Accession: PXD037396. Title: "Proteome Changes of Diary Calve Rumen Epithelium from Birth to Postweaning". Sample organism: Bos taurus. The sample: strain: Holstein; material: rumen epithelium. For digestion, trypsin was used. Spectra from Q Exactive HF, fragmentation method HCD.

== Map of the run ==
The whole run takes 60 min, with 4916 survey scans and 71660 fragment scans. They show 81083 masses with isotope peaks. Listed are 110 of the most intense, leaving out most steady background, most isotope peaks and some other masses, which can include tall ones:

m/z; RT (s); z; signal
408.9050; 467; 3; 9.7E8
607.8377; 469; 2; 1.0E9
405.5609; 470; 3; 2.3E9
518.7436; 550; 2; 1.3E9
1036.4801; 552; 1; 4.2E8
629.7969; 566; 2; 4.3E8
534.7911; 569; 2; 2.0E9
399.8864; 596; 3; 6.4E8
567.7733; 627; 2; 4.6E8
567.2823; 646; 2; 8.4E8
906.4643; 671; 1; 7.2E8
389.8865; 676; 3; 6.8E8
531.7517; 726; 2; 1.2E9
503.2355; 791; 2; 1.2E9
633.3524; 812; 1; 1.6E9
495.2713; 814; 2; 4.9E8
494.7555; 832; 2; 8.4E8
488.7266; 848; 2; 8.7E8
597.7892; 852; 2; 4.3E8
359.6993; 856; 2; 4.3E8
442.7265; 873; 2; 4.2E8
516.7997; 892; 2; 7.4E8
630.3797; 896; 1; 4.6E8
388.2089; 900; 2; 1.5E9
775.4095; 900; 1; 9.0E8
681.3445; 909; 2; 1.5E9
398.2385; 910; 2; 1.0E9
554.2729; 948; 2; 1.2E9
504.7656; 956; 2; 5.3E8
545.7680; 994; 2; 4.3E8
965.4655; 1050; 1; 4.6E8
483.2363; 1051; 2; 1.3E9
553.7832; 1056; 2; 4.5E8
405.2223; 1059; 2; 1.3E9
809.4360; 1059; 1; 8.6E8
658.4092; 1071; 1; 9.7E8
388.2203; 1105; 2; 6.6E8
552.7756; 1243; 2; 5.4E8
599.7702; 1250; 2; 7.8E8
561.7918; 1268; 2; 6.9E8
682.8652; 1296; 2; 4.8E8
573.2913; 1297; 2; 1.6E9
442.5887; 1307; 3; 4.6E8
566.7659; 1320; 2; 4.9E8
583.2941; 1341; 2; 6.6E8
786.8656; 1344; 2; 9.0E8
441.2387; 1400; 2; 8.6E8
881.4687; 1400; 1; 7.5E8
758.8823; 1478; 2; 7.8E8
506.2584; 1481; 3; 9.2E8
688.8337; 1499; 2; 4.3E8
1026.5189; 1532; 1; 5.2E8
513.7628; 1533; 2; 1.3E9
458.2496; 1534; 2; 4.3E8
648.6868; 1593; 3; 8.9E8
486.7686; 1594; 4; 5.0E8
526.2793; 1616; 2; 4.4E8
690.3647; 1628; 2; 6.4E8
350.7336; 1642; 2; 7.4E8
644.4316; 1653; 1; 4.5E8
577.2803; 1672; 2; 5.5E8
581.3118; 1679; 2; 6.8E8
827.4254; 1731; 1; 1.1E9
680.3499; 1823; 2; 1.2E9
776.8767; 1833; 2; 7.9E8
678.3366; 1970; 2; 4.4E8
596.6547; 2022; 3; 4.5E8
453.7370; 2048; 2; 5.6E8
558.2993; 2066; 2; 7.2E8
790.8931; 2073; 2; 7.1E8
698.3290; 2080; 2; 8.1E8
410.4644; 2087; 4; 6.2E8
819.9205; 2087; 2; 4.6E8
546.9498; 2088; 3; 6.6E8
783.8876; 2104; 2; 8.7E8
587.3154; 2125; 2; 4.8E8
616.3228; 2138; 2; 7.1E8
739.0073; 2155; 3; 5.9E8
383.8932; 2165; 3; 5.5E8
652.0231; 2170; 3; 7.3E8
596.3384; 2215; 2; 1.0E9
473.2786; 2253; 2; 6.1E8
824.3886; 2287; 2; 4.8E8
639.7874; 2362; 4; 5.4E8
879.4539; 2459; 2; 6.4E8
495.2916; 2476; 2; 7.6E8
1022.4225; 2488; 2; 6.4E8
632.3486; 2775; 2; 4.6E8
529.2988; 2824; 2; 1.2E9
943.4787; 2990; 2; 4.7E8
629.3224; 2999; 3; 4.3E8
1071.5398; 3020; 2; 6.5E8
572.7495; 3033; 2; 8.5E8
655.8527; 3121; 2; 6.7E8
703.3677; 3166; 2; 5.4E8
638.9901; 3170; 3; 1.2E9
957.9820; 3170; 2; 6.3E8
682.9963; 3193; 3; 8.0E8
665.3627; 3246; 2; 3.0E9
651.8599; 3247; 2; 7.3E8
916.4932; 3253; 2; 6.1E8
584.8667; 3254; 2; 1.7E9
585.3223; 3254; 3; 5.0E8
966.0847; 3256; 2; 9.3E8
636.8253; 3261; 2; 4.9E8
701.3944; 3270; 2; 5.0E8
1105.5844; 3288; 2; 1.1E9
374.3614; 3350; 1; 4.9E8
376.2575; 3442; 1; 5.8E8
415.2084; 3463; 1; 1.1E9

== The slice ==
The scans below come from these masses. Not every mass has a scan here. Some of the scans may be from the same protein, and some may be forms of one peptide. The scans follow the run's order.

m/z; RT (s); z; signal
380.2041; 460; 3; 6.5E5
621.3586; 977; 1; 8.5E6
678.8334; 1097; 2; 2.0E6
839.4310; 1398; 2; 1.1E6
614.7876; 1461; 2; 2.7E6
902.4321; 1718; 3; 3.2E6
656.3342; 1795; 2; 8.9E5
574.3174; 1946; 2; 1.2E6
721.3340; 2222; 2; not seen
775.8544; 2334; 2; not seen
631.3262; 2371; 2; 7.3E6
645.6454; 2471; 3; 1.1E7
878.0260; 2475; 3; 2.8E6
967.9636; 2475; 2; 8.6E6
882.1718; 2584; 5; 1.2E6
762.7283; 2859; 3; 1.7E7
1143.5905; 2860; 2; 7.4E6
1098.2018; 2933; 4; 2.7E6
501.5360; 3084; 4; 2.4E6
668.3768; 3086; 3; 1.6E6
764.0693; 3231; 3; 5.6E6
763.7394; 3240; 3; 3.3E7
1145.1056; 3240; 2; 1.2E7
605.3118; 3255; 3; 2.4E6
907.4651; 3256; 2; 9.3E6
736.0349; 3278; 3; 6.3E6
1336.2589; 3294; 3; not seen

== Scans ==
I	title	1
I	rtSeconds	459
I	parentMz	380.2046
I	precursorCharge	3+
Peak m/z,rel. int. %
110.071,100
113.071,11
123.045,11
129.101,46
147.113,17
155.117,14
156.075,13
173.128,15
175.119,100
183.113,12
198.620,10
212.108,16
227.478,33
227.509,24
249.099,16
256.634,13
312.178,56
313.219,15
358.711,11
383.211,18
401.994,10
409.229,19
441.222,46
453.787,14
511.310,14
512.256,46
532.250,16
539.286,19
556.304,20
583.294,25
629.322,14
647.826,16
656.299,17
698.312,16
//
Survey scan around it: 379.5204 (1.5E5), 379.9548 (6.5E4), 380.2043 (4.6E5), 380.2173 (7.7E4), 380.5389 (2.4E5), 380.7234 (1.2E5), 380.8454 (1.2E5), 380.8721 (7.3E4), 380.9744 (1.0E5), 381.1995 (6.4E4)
Best match: KALQDAAEHR - very strong
From: Small ribosomal subunit protein mS26 (MRPS26, Q3SZ86)
Fragment ions:
immonium H	110.07
y1	175.12
y2	312.18
y4	512.26
y3	441.22
y5	583.29
b5	556.30
b5-NH3	539.29
y6	698.31
y3-H2O 2+	212.11
b3	313.22
y4 2+	256.63
b2-NH3	183.11

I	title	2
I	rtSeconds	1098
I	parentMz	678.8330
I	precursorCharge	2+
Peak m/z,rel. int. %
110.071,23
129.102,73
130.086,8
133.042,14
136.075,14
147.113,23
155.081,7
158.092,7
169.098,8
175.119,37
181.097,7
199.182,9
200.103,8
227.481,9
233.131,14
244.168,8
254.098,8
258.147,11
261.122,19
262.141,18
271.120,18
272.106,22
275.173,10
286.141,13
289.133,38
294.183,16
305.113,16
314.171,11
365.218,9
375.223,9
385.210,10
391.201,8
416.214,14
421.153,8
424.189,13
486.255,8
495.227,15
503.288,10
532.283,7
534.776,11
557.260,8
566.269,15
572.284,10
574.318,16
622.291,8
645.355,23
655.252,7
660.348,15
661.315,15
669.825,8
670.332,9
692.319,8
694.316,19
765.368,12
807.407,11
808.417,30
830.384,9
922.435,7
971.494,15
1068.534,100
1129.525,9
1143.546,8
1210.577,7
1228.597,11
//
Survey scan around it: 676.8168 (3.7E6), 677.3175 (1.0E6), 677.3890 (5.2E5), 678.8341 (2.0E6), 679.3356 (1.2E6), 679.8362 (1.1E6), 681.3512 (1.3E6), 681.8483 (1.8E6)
Best match: KC[+57.0215]PYYAAQLDK - very strong
From: heme oxygenase (biliverdin-producing) (HMOX2, F1MTY9)
Fragment ions:
y9	1068.53
y1-H2O	129.10
b2	289.13
y7	808.42
y1	147.11
y6	645.36
b2-NH3	272.11
int(PY)	261.12
int(PYYAAQ)	694.32
b2-H2O	271.12
y2	262.14
y5	574.32
y8	971.49
int(PYYA)	495.23
immonium Y	136.08
immonium C(cam)	133.04
int(PY-CO)	233.13
int(PYY)	424.19
y6-H2O 2+	314.17
y9 2+	534.78
y4	503.29
y3	375.22
parent-NH3 2+	670.33
int(C[+57.0215]PY)	421.15
y8 2+	486.26
parent-H2O 2+	669.83
int(AQ)	200.10
y1-NH3	130.09
b10	1210.58

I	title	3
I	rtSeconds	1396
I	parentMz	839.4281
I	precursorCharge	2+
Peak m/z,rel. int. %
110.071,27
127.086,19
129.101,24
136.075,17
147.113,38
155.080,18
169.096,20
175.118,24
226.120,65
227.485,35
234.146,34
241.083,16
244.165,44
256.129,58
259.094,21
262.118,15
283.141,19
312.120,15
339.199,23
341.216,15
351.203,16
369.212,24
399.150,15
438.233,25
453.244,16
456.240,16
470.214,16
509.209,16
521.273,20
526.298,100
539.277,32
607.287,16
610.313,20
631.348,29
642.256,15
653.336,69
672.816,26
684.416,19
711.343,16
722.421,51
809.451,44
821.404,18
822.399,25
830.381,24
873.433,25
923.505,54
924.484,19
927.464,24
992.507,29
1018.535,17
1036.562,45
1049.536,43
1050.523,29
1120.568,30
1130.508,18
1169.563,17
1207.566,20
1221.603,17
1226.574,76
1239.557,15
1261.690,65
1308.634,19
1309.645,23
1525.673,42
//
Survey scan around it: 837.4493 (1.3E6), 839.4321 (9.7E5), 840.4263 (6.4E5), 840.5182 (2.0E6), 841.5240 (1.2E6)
Best match: EEASPQLNSPVPANPK - very strong
From: NAD-dependent protein deacylase sirtuin-6 (SIRT6, A0AAA9SJA1)
Fragment ions:
y5	526.30
y12	1261.69
int(ASP)	256.13
y9	923.51
y7	722.42
y2	244.17
y8	809.45
y1	147.11
y12 2+	631.35
y1-H2O	129.10
b2	259.09
int(PAN)	283.14
b2-H2O	241.08
y9-H2O 2+	453.24
b3-H2O	312.12
b4-H2O	399.15

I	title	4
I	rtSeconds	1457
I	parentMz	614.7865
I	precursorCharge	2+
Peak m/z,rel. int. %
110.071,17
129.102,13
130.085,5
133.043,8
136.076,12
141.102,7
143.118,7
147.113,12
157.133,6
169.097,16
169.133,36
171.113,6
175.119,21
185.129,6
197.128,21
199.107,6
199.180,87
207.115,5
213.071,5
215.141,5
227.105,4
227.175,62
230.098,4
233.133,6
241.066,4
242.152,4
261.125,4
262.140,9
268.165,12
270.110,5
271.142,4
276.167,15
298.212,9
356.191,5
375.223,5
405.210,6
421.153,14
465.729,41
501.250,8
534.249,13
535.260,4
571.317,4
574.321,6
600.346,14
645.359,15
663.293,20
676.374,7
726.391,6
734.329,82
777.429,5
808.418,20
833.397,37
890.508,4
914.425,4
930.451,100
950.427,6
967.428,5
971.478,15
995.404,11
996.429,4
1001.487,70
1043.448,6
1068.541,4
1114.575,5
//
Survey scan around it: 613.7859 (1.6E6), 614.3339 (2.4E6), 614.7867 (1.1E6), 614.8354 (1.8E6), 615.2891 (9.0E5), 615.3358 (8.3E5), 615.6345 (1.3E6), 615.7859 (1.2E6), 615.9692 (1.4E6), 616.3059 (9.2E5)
Against scan 2, this peptide measures about 128.09 Da lighter. Recurring here: scan 2's y1, y2, y3, y5, y6, y7, y8 and y9.
Best match: C[+57.0215]PYYAAQLDK - strong
From: heme oxygenase (biliverdin-producing) (HMOX2, F1MTY9)
Fragment ions:
y7	808.42
y8	971.48
y6	645.36
b3	421.15
y1-H2O	129.10
immonium Y	136.08
y1	147.11
y2	262.14
a1	133.04
y5	574.32
y3	375.22
y1-NH3	130.09
b8	967.43
a2	230.10
y9	1068.54
Looks chimeric with: LIAPVAEEETR/2 at m/z 614.33, with y1 175.12, b2 227.18, y2 276.17, b3 298.21, y3 405.21, y4 534.25, y5 663.29, y6 734.33, y7 833.40, y8 930.45, y9 1001.49, y10 1114.58

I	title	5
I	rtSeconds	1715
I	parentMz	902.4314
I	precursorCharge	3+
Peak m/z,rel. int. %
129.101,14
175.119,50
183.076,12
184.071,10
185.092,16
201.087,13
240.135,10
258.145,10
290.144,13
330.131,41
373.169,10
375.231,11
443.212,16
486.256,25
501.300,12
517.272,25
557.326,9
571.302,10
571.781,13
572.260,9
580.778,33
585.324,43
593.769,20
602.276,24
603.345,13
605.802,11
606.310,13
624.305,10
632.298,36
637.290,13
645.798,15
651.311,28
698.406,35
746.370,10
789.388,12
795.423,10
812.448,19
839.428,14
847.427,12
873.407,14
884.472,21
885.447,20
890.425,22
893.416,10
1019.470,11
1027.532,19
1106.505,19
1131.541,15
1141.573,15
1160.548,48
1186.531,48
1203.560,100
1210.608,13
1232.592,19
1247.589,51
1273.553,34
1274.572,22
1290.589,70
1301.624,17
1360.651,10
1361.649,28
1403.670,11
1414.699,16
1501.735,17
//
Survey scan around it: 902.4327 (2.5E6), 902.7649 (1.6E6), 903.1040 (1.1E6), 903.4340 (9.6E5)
Best match: KEDIVLNSQNC[+57.0215]ISPSETRDQ[+0.9840]VDR at M+1 - strong
From: Uridylate-specific endoribonuclease (ENDOU, A6QLQ8)
Fragment ions:
y10	1203.56
y11	1290.59
y1	175.12
y10-NH3	1186.53
b5	585.32
b6	698.41
y11-NH3	1273.55
b11 2+	651.31
b4	486.26
y10 2+	602.28
y7	890.43
y10-NH3 2+	593.77
y9	1106.51
b7	812.45
b9	1027.53
b13	1501.74
b11	1301.62
int(SP)	185.09
b12	1414.70
b10	1141.57
y11 2+	645.80
y7-NH3	873.41
y2	290.14
y11-NH3 2+	637.29
y6	789.39
y8	1019.47
y12	1403.67
b10 2+	571.30
b2	258.15
b7-NH3	795.42
b2-H2O	240.14
b3	373.17
a5	557.33

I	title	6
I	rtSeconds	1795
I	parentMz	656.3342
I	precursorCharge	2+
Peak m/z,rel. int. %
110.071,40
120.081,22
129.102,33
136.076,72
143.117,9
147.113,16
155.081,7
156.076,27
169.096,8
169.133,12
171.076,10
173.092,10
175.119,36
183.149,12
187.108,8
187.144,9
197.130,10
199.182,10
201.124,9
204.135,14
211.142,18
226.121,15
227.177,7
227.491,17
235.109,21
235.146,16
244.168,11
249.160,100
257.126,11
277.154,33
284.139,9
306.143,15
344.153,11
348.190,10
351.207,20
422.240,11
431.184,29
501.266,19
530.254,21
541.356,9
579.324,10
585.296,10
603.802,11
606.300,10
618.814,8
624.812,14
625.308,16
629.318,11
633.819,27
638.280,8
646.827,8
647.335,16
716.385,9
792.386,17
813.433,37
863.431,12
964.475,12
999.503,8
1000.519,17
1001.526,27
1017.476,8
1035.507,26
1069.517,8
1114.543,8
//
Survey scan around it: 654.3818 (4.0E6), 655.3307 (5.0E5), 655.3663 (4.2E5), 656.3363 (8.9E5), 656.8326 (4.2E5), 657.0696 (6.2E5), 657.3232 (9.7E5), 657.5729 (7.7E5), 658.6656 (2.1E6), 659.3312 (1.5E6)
Best match: YIATAYVVSSTH - very strong
From: Uridylate-specific endoribonuclease (ENDOU, A6QLQ8)
Fragment ions:
a2	249.16
immonium Y	136.08
immonium H	110.07
b2	277.15
y4	431.18
y1	156.08
y10	1035.51
y5	530.25
int(AY)	235.11
y7	792.39
parent-H2O 2+	647.34
y8	863.43
y9	964.48
y2	257.13
y6	629.32
y3	344.15
int(AT)	173.09
b3	348.19
int(VS-H2O)	169.10
int(VS)	187.11
int(AT-H2O)	155.08

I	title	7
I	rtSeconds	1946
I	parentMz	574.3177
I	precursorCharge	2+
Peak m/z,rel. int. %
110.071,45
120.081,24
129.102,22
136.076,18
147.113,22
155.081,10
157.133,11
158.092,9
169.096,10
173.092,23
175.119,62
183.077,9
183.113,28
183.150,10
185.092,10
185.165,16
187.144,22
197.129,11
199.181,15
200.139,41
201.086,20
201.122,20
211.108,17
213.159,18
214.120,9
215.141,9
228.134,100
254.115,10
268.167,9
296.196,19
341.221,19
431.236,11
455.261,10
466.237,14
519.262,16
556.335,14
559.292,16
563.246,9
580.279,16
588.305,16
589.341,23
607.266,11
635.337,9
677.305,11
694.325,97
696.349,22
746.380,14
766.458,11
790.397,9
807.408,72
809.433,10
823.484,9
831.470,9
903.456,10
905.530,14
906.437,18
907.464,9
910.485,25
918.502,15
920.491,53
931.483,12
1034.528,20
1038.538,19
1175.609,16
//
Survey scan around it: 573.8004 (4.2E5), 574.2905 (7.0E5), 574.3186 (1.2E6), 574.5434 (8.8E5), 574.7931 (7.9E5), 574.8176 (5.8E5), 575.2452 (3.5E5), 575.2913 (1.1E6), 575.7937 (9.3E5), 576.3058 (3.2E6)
Best match: LNLLNNYQR - very strong
From: Uridylate-specific endoribonuclease (ENDOU, A6QLQ8)
Fragment ions:
b2	228.13
y5	694.33
y6	807.41
y1	175.12
y7	920.49
a2	200.14
y8	1034.53
b3	341.22
immonium Y	136.08
b2-NH3	211.11
y4	580.28
y3	466.24
y5-NH3	677.31
int(NLLN)	455.26
y7-NH3	903.46
y4-NH3	563.25
y1-NH3	158.09

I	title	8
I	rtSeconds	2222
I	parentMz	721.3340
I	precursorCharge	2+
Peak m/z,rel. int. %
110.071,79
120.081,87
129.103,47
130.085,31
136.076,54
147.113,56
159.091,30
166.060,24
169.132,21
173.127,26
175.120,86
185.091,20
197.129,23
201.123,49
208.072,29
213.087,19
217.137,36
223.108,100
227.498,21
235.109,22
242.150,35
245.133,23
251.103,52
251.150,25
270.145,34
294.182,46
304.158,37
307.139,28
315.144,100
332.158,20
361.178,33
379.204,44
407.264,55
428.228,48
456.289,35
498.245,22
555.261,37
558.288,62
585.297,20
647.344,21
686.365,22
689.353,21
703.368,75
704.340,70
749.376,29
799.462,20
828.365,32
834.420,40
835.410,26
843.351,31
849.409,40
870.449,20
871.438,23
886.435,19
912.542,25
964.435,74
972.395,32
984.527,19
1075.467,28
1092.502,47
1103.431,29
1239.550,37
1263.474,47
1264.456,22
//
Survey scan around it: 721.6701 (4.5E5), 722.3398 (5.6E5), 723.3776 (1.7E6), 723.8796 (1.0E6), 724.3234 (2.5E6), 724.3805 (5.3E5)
Best match: TTFQDSDMLEVR - very strong
From: Dihydroorotate dehydrogenase (quinone), mitochondrial (DHODH, Q5E9W3)
Fragment ions:
immonium F	120.08
y1	175.12
y8	964.44
y9	1092.50
y7	849.41
y10	1239.55
y9-NH3	1075.47
y5	647.34
b2-H2O	185.09
b3-H2O	332.16

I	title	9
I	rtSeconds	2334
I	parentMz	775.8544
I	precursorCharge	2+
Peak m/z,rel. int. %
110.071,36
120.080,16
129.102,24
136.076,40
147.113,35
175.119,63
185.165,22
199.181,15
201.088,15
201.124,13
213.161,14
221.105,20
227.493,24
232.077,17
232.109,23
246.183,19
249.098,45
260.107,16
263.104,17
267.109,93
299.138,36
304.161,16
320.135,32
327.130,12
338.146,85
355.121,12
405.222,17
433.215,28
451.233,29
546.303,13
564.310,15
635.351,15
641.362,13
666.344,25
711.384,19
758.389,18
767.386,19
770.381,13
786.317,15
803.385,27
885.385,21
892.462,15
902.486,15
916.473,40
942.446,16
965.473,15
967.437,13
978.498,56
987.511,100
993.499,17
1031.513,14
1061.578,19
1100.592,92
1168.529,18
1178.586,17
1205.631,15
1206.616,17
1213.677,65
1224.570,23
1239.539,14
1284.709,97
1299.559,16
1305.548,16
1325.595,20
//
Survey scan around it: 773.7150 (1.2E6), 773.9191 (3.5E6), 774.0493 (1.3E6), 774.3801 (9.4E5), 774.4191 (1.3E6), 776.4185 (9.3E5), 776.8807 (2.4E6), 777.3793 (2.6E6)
Best match: unidentified

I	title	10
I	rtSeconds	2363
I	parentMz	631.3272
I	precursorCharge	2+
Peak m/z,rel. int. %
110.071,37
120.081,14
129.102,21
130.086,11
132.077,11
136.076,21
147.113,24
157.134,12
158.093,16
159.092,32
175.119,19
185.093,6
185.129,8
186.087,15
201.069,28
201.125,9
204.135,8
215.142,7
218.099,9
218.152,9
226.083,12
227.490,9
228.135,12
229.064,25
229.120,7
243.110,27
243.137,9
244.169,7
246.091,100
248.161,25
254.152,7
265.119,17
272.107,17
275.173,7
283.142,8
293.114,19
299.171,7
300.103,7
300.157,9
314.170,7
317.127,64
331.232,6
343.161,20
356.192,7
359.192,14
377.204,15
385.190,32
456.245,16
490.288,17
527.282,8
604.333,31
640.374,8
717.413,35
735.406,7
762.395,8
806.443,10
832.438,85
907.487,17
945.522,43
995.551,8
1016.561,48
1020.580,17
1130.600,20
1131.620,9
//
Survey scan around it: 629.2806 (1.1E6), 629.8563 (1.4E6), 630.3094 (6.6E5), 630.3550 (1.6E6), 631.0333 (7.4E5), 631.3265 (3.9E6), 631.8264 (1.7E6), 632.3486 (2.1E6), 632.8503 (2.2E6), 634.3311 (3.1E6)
Best match: MNALDLNLETK - very strong
From: heme oxygenase (biliverdin-producing) (HMOX2, F1MTY9)
Fragment ions:
b2	246.09
y7	832.44
b3	317.13
y9	1016.56
y8	945.52
y6	717.41
y5	604.33
y2	248.16
b2-NH3	229.06
y1	147.11
y1-H2O	129.10
y10	1130.60
int(DLN)	343.16
y4	490.29
int(LDLN)	456.25
int(NA-CO)	158.09
y3	377.20
int(NA)	186.09
y3-H2O	359.19
int(AL-CO)	157.13
int(LN)	228.14
y1-NH3	130.09
a2	218.10
int(ALD)	300.16
int(LD-CO)	201.13
int(AL)	185.13
b3-NH3	300.10
int(NAL)	299.17
int(LD)	229.12

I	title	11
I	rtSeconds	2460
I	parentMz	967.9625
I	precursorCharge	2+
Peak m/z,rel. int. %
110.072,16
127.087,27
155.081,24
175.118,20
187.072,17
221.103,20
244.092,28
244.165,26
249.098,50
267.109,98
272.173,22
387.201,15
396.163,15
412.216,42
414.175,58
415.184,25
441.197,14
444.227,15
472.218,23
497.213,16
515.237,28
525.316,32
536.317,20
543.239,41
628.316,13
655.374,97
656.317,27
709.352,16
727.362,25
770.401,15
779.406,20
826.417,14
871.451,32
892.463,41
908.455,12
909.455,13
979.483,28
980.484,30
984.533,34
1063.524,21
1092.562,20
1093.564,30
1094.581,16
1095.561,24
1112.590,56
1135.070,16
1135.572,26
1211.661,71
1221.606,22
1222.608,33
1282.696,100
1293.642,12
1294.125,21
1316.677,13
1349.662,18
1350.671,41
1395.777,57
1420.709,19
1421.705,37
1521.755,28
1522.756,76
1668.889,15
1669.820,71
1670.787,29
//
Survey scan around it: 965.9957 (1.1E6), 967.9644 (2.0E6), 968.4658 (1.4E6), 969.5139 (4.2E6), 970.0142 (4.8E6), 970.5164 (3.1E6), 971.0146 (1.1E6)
Best match: EHFTAQELAEQDTFLR - very strong
From: Uridylate-specific endoribonuclease (ENDOU, A6QLQ8)
Fragment ions:
b2	267.11
b3	414.18
b2-H2O	249.10
y8 iso1	980.48
y13	1521.76
y8	979.48
y10	1221.61
y9	1092.56
y4	536.32
y6	779.41
y1	175.12
y12	1420.71
y11	1349.66
b4-H2O	497.21
immonium H	110.07
b3-H2O	396.16
y7 iso1	909.46
y7	908.46

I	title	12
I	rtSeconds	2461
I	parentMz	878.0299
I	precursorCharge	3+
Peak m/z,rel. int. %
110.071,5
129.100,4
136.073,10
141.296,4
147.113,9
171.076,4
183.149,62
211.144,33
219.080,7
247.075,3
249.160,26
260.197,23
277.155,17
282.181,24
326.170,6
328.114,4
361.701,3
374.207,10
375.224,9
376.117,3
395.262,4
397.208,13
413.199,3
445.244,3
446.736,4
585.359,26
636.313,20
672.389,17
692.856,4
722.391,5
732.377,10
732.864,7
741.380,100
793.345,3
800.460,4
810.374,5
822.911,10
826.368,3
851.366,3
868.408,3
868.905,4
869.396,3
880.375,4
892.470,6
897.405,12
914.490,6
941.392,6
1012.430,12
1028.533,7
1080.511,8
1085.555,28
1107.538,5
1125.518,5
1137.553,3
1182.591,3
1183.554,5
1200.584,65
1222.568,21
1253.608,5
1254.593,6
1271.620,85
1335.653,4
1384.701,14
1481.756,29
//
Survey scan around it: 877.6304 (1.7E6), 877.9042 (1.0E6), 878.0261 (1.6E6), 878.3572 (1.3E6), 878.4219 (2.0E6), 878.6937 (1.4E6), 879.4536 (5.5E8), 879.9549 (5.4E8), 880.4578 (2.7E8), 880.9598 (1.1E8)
Best match: DMEYLYGEHWEEQAQC[+57.0215]SEATR - weak
From: heme oxygenase (biliverdin-producing) (HMOX2, F1MTY9), if the peptide is right
Fragment ions:
immonium Y	136.07
a2	219.08
immonium H	110.07
y7	851.37
b2	247.08
b3	376.12

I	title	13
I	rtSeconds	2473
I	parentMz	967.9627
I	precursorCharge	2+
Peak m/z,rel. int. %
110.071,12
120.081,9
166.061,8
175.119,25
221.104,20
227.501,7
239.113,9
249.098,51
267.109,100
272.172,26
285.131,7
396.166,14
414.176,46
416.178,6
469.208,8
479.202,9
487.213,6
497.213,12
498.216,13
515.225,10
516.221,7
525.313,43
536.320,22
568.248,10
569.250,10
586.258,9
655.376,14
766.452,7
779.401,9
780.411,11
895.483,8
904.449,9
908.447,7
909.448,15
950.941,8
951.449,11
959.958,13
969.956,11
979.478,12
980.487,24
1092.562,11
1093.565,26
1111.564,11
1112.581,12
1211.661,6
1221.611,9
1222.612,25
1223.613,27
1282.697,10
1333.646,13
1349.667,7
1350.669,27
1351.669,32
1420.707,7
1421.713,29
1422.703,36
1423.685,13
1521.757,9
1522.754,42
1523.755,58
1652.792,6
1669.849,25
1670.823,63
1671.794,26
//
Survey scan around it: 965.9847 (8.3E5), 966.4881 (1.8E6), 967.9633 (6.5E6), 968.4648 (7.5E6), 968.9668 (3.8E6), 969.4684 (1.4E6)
The same precursor as scan 11 and at about the same time. Recurring here: that scan's y6, y7, y8, y9, y10, y11, y12 and y13.
Best match: EHFTAQELAEQDTFLR - very strong
From: Uridylate-specific endoribonuclease (ENDOU, A6QLQ8)
Fragment ions:
b2	267.11
b2-H2O	249.10
b3	414.18
y1	175.12
y4	536.32
b3-H2O	396.17
immonium H	110.07
y8	979.48
b4-H2O	497.21
y9	1092.56
b5-H2O	568.25
b4	515.23
immonium F	120.08
y13	1521.76
y10	1221.61
a2	239.11
b5	586.26
y6	779.40
y12	1420.71
y11	1349.67
y7	908.45

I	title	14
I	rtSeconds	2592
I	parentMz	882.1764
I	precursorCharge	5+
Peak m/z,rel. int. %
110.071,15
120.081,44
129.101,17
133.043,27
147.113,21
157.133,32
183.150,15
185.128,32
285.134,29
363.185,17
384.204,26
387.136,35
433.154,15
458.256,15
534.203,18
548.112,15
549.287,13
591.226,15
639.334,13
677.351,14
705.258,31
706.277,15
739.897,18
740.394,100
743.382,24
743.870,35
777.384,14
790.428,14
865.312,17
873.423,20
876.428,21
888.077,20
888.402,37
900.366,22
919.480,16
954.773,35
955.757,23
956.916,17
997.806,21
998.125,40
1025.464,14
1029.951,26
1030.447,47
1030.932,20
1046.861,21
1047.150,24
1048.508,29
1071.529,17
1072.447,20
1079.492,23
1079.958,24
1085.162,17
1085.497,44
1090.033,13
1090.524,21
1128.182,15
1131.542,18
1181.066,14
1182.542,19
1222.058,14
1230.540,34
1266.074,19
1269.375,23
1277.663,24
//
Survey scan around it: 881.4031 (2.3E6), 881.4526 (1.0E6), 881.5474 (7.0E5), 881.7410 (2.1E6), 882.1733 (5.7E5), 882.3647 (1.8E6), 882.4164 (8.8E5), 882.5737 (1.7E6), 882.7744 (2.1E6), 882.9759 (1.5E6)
Best match: C[+57.0215]PEFGNC[+57.0215]C[+57.0215]EDFESLC[+57.0215]GHEGFSHSSDAITKEELQSVSEK - strong
From: Uridylate-specific endoribonuclease (ENDOU, A6QLQ8)
Fragment ions:
immonium F	120.08
y29 3+ iso1	1085.50
y26 3+	954.77
b3	387.14
b6	705.26
y9	1048.51
a1	133.04
y11	1277.66
b10	1269.38
y27 3+	997.81
y1	147.11
y24 3+	888.08
b4	534.20
b7	865.31
y3	363.19
y29 3+	1085.16
y1-H2O	129.10
y8	919.48
y30 3+	1128.18
immonium H	110.07
b5	591.23
y6	677.35
y7	790.43
y5	549.29
y20 2+	1090.03
y11 2+	639.33

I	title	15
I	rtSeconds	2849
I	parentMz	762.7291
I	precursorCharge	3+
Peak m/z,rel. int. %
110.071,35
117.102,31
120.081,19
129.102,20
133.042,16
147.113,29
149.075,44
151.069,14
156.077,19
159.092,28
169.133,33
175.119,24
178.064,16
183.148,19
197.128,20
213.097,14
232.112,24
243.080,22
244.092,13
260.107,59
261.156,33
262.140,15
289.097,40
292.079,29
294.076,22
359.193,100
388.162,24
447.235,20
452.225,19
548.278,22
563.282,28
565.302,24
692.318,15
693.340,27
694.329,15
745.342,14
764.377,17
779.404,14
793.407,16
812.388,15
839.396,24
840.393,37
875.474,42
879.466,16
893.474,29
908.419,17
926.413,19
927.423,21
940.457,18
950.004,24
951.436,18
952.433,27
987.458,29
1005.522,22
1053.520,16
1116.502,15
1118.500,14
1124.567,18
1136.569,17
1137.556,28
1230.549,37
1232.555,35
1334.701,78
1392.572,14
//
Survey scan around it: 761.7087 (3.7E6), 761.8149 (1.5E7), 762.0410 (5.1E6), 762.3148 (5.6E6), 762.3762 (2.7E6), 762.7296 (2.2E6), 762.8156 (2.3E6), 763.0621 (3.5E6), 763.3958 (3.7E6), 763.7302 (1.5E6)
Best match: VC[+57.0215]QLSLGGHPLAIQTYTWNK - very strong
From: Uridylate-specific endoribonuclease (ENDOU, A6QLQ8)
Fragment ions:
y11	1334.70
b2	260.11
immonium H	110.07
y2	261.16
y16 2+	893.47
y1	147.11
immonium W	159.09
y5-H2O	693.34
a2	232.11
y17 2+	950.00
b3	388.16
y4	548.28
y18-NH3 2+	1005.52
y3	447.24
y1-H2O	129.10
y7	940.46
y9	1124.57
y8	1053.52
immonium C(cam)	133.04
y14 2+	793.41
y5-NH3	694.33
y6	812.39
b15-H2O 2+	779.40

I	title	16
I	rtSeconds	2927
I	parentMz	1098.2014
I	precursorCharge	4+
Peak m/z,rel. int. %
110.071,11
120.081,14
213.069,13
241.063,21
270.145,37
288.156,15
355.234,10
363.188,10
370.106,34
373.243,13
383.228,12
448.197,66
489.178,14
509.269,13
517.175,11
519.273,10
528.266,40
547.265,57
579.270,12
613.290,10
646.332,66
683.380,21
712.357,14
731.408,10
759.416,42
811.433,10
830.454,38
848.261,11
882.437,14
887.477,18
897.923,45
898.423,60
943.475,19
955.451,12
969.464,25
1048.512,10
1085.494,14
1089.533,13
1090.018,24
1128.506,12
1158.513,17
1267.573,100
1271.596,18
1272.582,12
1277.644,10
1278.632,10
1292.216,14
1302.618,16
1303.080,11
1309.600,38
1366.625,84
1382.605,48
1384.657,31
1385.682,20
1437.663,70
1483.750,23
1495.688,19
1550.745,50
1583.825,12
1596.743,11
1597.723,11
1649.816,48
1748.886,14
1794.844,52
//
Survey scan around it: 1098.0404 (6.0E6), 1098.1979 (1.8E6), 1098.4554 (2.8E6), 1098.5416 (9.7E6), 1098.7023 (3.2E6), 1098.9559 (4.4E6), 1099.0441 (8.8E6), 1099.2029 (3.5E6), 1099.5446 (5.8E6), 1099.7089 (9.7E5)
Best match: C[+39.9949]PEFGNC[+57.0215]C[+57.0215]EDFESLC[+57.0215]GHEGFSHSSDAITKEELQSVSEK - weak
From: Uridylate-specific endoribonuclease (ENDOU, A6QLQ8), if the peptide is right
Fragment ions:
b3	370.11
y20 2+	1090.02
b2	241.06
a4	489.18
immonium F	120.08
a2	213.07
b7	848.26
b4	517.18
immonium H	110.07
y3	363.19
y13 2+	731.41
y11	1277.64
y9	1048.51

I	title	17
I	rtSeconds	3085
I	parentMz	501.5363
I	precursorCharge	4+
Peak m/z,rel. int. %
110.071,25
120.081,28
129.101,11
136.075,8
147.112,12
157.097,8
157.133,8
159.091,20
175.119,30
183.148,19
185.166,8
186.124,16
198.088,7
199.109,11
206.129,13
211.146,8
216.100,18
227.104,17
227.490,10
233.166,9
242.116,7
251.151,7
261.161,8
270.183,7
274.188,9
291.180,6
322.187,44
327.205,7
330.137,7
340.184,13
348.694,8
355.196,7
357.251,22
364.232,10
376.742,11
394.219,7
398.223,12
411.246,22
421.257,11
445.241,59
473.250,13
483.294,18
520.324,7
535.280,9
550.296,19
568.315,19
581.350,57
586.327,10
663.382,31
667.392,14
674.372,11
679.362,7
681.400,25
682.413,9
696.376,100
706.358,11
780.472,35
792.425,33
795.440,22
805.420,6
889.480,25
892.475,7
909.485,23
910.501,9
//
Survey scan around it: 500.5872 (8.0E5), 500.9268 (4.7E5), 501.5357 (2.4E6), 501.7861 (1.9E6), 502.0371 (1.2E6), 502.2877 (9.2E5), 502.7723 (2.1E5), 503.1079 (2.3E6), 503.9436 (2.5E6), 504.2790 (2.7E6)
Best match: VGLLHFLVSQNVDGLHVR - very strong
From: NAD-dependent protein deacylase sirtuin-6 (SIRT6, A0AAA9SJA1)
Fragment ions:
y6	696.38
y5	581.35
b7	780.47
y1	175.12
immonium F	120.08
immonium H	110.07
y8	909.49
y7	795.44
y3	411.25
int(SQ)	216.10
b6	667.39
y6-NH3 2+	340.18
y3 2+	206.13
y7 2+	398.22
int(GLLH)	421.26
a2	129.10
int(LLH)	364.23
y2	274.19
int(FL-CO)	233.17
b2	157.10
int(FL)	261.16
y6 2+	348.69
y8-NH3	892.48
int(SQ-H2O)	198.09
b5	520.32
b3	270.18
y3-NH3	394.22
y6-NH3	679.36
int(LH)	251.15
y5 2+	291.18

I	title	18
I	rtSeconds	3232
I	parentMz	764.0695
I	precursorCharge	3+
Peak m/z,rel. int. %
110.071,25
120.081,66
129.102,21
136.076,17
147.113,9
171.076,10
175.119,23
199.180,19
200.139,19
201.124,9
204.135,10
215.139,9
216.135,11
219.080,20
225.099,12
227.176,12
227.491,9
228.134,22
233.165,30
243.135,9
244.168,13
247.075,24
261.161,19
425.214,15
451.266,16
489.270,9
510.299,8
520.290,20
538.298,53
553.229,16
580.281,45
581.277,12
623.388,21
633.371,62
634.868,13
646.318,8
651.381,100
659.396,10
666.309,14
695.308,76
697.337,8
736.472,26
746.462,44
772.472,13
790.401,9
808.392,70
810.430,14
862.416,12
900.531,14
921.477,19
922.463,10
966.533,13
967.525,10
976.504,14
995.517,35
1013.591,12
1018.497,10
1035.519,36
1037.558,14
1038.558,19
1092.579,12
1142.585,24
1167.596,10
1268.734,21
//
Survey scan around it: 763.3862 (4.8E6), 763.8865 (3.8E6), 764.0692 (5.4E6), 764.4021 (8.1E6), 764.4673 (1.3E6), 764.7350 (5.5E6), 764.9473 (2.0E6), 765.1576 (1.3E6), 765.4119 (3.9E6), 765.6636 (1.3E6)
Best match: LFSKPTYSAFLNLLN[+0.9840]NYQR - strong
From: Uridylate-specific endoribonuclease (ENDOU, A6QLQ8)
Fragment ions:
y5	695.31
y6	808.39
immonium F	120.08
y4	580.28
y8	1035.52
b9	995.52
a2	233.17
b10	1142.59
y1	175.12
y7	921.48
b2	261.16
immonium Y	136.08
y8-NH3	1018.50
a9	967.53

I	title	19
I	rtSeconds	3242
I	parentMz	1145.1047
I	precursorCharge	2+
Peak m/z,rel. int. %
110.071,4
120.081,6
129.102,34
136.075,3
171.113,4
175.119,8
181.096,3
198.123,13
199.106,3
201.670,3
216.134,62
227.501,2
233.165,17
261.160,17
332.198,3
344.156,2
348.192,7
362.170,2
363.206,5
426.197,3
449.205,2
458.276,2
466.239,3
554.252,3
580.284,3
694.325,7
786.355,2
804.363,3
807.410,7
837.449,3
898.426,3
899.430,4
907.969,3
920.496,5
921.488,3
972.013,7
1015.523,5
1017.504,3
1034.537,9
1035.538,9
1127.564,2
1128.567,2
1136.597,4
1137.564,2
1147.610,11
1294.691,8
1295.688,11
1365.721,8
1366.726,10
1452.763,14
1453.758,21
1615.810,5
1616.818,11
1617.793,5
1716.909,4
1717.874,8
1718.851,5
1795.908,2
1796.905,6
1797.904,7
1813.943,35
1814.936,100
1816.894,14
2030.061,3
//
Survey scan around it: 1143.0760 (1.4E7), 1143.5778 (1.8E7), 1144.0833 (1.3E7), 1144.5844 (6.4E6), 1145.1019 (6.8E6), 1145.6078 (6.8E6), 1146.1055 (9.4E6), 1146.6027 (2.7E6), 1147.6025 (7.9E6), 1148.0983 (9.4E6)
Relative to scan 18, the neutral mass is about 0.99 Da lighter. Recurring here: scan 18's b2, y1 and y4. Shifted by that mass: scan 18's y5 to 694.33, y6 to 807.41, y7 to 920.50, y8 to 1034.54.
Best match: LFSKPTYSAFLNLLNNYQR - very strong
From: Uridylate-specific endoribonuclease (ENDOU, A6QLQ8)
Fragment ions:
y12 iso1	1453.76
a2	233.17
b2	261.16
y12	1452.76
y9	1147.61
y10 iso1	1295.69
y11 iso1	1366.73
y8 iso1	1035.54
y8	1034.54
y10	1294.69
y1	175.12
y11	1365.72
y5	694.33
y15-NH3 iso1	1797.90
b3	348.19
y6	807.41
immonium F	120.08
y15-NH3	1796.91
y7	920.50
y13	1615.81
parent-NH3 2+	1136.60
y4	580.28
int(AFL)	332.20
y8-NH3	1017.50
y3	466.24
b7	837.45
immonium Y	136.08
int(PTYS)	449.21
y15-H2O	1795.91
int(PTY)	362.17
b4-H2O	458.28

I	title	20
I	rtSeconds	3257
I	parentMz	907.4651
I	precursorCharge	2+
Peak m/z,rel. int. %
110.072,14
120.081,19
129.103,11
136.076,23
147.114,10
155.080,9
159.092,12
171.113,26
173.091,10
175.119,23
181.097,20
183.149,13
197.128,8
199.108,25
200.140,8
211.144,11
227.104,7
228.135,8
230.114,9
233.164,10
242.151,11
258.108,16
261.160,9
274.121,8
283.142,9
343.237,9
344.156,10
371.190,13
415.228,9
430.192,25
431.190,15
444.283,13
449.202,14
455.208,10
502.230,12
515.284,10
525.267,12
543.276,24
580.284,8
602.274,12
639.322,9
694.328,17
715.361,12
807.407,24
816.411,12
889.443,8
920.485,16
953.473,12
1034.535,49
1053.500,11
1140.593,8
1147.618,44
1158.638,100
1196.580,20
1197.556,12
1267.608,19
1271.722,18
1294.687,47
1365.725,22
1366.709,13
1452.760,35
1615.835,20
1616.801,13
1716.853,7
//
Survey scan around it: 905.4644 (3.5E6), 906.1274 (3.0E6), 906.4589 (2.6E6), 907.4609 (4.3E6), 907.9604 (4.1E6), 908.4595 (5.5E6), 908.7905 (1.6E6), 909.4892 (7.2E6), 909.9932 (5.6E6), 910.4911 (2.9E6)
Compared with scan 19, the neutral mass is about 475.28 Da lighter. The peaks in common include that scan's y6, y7, y8, y9, y10, y11, y12 and y13.
Best match: PTYSAFLNLLNNYQR - very strong
From: Uridylate-specific endoribonuclease (ENDOU, A6QLQ8)
Fragment ions:
y8	1034.54
y10	1294.69
y9	1147.62
y12	1452.76
a2	171.11
b2	199.11
y6	807.41
immonium Y	136.08
y1	175.12
y11	1365.73
y13	1615.84
b2-H2O	181.10
immonium F	120.08
y5	694.33
y7	920.49
b4-H2O	431.19
b4	449.20
b5-H2O	502.23
int(FL-CO)	233.16
b3-H2O	344.16
int(FL)	261.16
y4	580.28
int(LN)	228.14
int(LN-CO)	200.14
y14	1716.85

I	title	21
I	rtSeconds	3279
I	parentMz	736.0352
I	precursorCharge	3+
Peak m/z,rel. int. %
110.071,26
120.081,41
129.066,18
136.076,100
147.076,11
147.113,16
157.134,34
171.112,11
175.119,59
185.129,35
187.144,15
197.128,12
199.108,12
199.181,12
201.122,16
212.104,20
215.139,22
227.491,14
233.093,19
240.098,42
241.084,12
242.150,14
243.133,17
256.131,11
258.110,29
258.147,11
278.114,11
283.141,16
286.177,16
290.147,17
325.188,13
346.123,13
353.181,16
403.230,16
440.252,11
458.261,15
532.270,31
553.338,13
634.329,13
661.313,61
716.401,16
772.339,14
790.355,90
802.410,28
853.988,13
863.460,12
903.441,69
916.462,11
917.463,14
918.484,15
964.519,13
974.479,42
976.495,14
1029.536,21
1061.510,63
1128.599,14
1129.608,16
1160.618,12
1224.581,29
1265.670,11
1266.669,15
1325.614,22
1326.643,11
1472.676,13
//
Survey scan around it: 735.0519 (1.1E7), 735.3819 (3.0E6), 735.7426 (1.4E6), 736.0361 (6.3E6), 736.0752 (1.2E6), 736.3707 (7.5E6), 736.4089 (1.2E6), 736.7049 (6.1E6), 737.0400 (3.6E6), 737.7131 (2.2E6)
Best match: LATTALYFTYSALEEEIDR - very strong
From: heme oxygenase (biliverdin-producing) (HMOX2, F1MTY9)
Fragment ions:
immonium Y	136.08
y6	790.36
y7	903.44
y9	1061.51
y5	661.31
y1	175.12
y8	974.48
immonium F	120.08
b2	185.13
a2	157.13
y4	532.27
y10	1224.58
y11	1325.61
int(LE-CO)	215.14
y2	290.15
int(LE)	243.13
b7-H2O	716.40
b3	286.18
y3	403.23
b5	458.26
y6-H2O	772.34
y12	1472.68
b9-H2O	964.52
b6-H2O	553.34
b8-H2O	863.46
b5-H2O	440.25
Looks chimeric with: EQLQTLILHVLNPANLMEK/3 at m/z 735.41, with y1 147.11, b2 258.11, y7 802.41, y8 916.46, y9 1029.54, y11 1265.67

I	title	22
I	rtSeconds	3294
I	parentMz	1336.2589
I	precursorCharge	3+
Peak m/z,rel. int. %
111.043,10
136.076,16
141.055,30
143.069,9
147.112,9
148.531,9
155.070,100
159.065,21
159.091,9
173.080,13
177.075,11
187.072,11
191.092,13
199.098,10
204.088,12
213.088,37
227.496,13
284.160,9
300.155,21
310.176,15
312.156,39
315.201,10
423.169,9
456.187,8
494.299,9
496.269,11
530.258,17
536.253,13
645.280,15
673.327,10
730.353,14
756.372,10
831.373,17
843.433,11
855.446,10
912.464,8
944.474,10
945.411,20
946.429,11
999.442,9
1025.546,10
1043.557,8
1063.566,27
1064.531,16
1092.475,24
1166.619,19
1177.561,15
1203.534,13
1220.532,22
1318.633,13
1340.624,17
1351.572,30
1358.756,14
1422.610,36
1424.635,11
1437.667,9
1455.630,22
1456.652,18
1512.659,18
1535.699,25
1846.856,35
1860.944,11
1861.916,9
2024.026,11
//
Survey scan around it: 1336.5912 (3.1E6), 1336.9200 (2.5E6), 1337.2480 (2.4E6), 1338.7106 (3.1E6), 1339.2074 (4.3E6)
Best match: EGLVDYYSHIYDGPWDSYPDVLAMQFNWDGYYK - very strong
From: Uridylate-specific endoribonuclease (ENDOU, A6QLQ8)
Fragment ions:
int(PDV)	312.16
y11	1422.61
y15	1846.86
y10	1351.57
y12	1535.70
y8	1092.48
y9	1220.53
b12	1455.63
b3	300.16
y7	945.41
b13	1512.66
y4	530.26
y6	831.37
b11	1340.62
immonium Y	136.08
b10	1177.56
y5	645.28
y2	310.18
b2	187.07
y1	147.11
immonium W	159.09
b17 2+	999.44
int(DGPW)	456.19

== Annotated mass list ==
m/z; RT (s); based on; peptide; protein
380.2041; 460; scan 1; KALQDAAEHR; MRPS26
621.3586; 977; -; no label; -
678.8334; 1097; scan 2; KC[+57.0215]PYYAAQLDK; HMOX2
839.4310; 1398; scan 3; EEASPQLNSPVPANPK; SIRT6
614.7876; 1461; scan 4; C[+57.0215]PYYAAQLDK; HMOX2
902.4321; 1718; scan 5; KEDIVLNSQNC[+57.0215]ISPSETRDQ[+0.9840]VDR at M+1; ENDOU
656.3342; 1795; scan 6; YIATAYVVSSTH; ENDOU
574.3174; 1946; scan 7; LNLLNNYQR; ENDOU
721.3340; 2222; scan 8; TTFQDSDMLEVR; DHODH
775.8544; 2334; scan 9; no label; -
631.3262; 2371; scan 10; MNALDLNLETK; HMOX2
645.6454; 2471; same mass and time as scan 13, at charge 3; EHFTAQELAEQDTFLR; ENDOU
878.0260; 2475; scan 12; DMEYLYGEHWEEQAQC[+57.0215]SEATR (uncertain); HMOX2, if the peptide is right
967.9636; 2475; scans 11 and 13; EHFTAQELAEQDTFLR; ENDOU
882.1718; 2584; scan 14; C[+57.0215]PEFGNC[+57.0215]C[+57.0215]EDFESLC[+57.0215]GHEGFSHSSDAITKEELQSVSEK; ENDOU
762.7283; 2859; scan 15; VC[+57.0215]QLSLGGHPLAIQTYTWNK; ENDOU
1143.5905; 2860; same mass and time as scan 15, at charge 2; VC[+57.0215]QLSLGGHPLAIQTYTWNK; ENDOU
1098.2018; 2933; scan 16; C[+39.9949]PEFGNC[+57.0215]C[+57.0215]EDFESLC[+57.0215]GHEGFSHSSDAITKEELQSVSEK (only a guess); ENDOU, if the peptide is right
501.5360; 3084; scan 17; VGLLHFLVSQNVDGLHVR; SIRT6
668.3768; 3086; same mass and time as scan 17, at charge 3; VGLLHFLVSQNVDGLHVR; SIRT6
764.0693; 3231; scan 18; LFSKPTYSAFLNLLN[+0.9840]NYQR; ENDOU
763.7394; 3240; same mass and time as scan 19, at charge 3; LFSKPTYSAFLNLLNNYQR; ENDOU
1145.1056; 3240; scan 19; LFSKPTYSAFLNLLNNYQR; ENDOU
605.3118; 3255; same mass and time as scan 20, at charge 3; PTYSAFLNLLNNYQR; ENDOU
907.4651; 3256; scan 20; PTYSAFLNLLNNYQR; ENDOU
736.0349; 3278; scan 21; LATTALYFTYSALEEEIDR; HMOX2
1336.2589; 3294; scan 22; EGLVDYYSHIYDGPWDSYPDVLAMQFNWDGYYK; ENDOU

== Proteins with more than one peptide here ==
- Scans 2, 4, 10 and 21: 4 peptides of heme oxygenase (biliverdin-producing) (HMOX2, F1MTY9). These scans cover residues 89-107, 226-236 and 302-312 of its 354 residues. Scan 12 may belong here too.
- Scans 3 and 17: 2 peptides of NAD-dependent protein deacylase sirtuin-6 (SIRT6, A0AAA9SJA1). These scans cover residues 137-154 and 334-349 of its 392 residues.
- Scans 5, 6, 7, 11, 13, 14, 15, 18, 19, 20 and 22: 9 peptides of Uridylate-specific endoribonuclease (ENDOU, A6QLQ8). These scans cover residues 112-149, 160-182, 195-213, 219-234, 313-345, 374-393 and 402-413 of its 413 residues. Scan 16 may belong here too.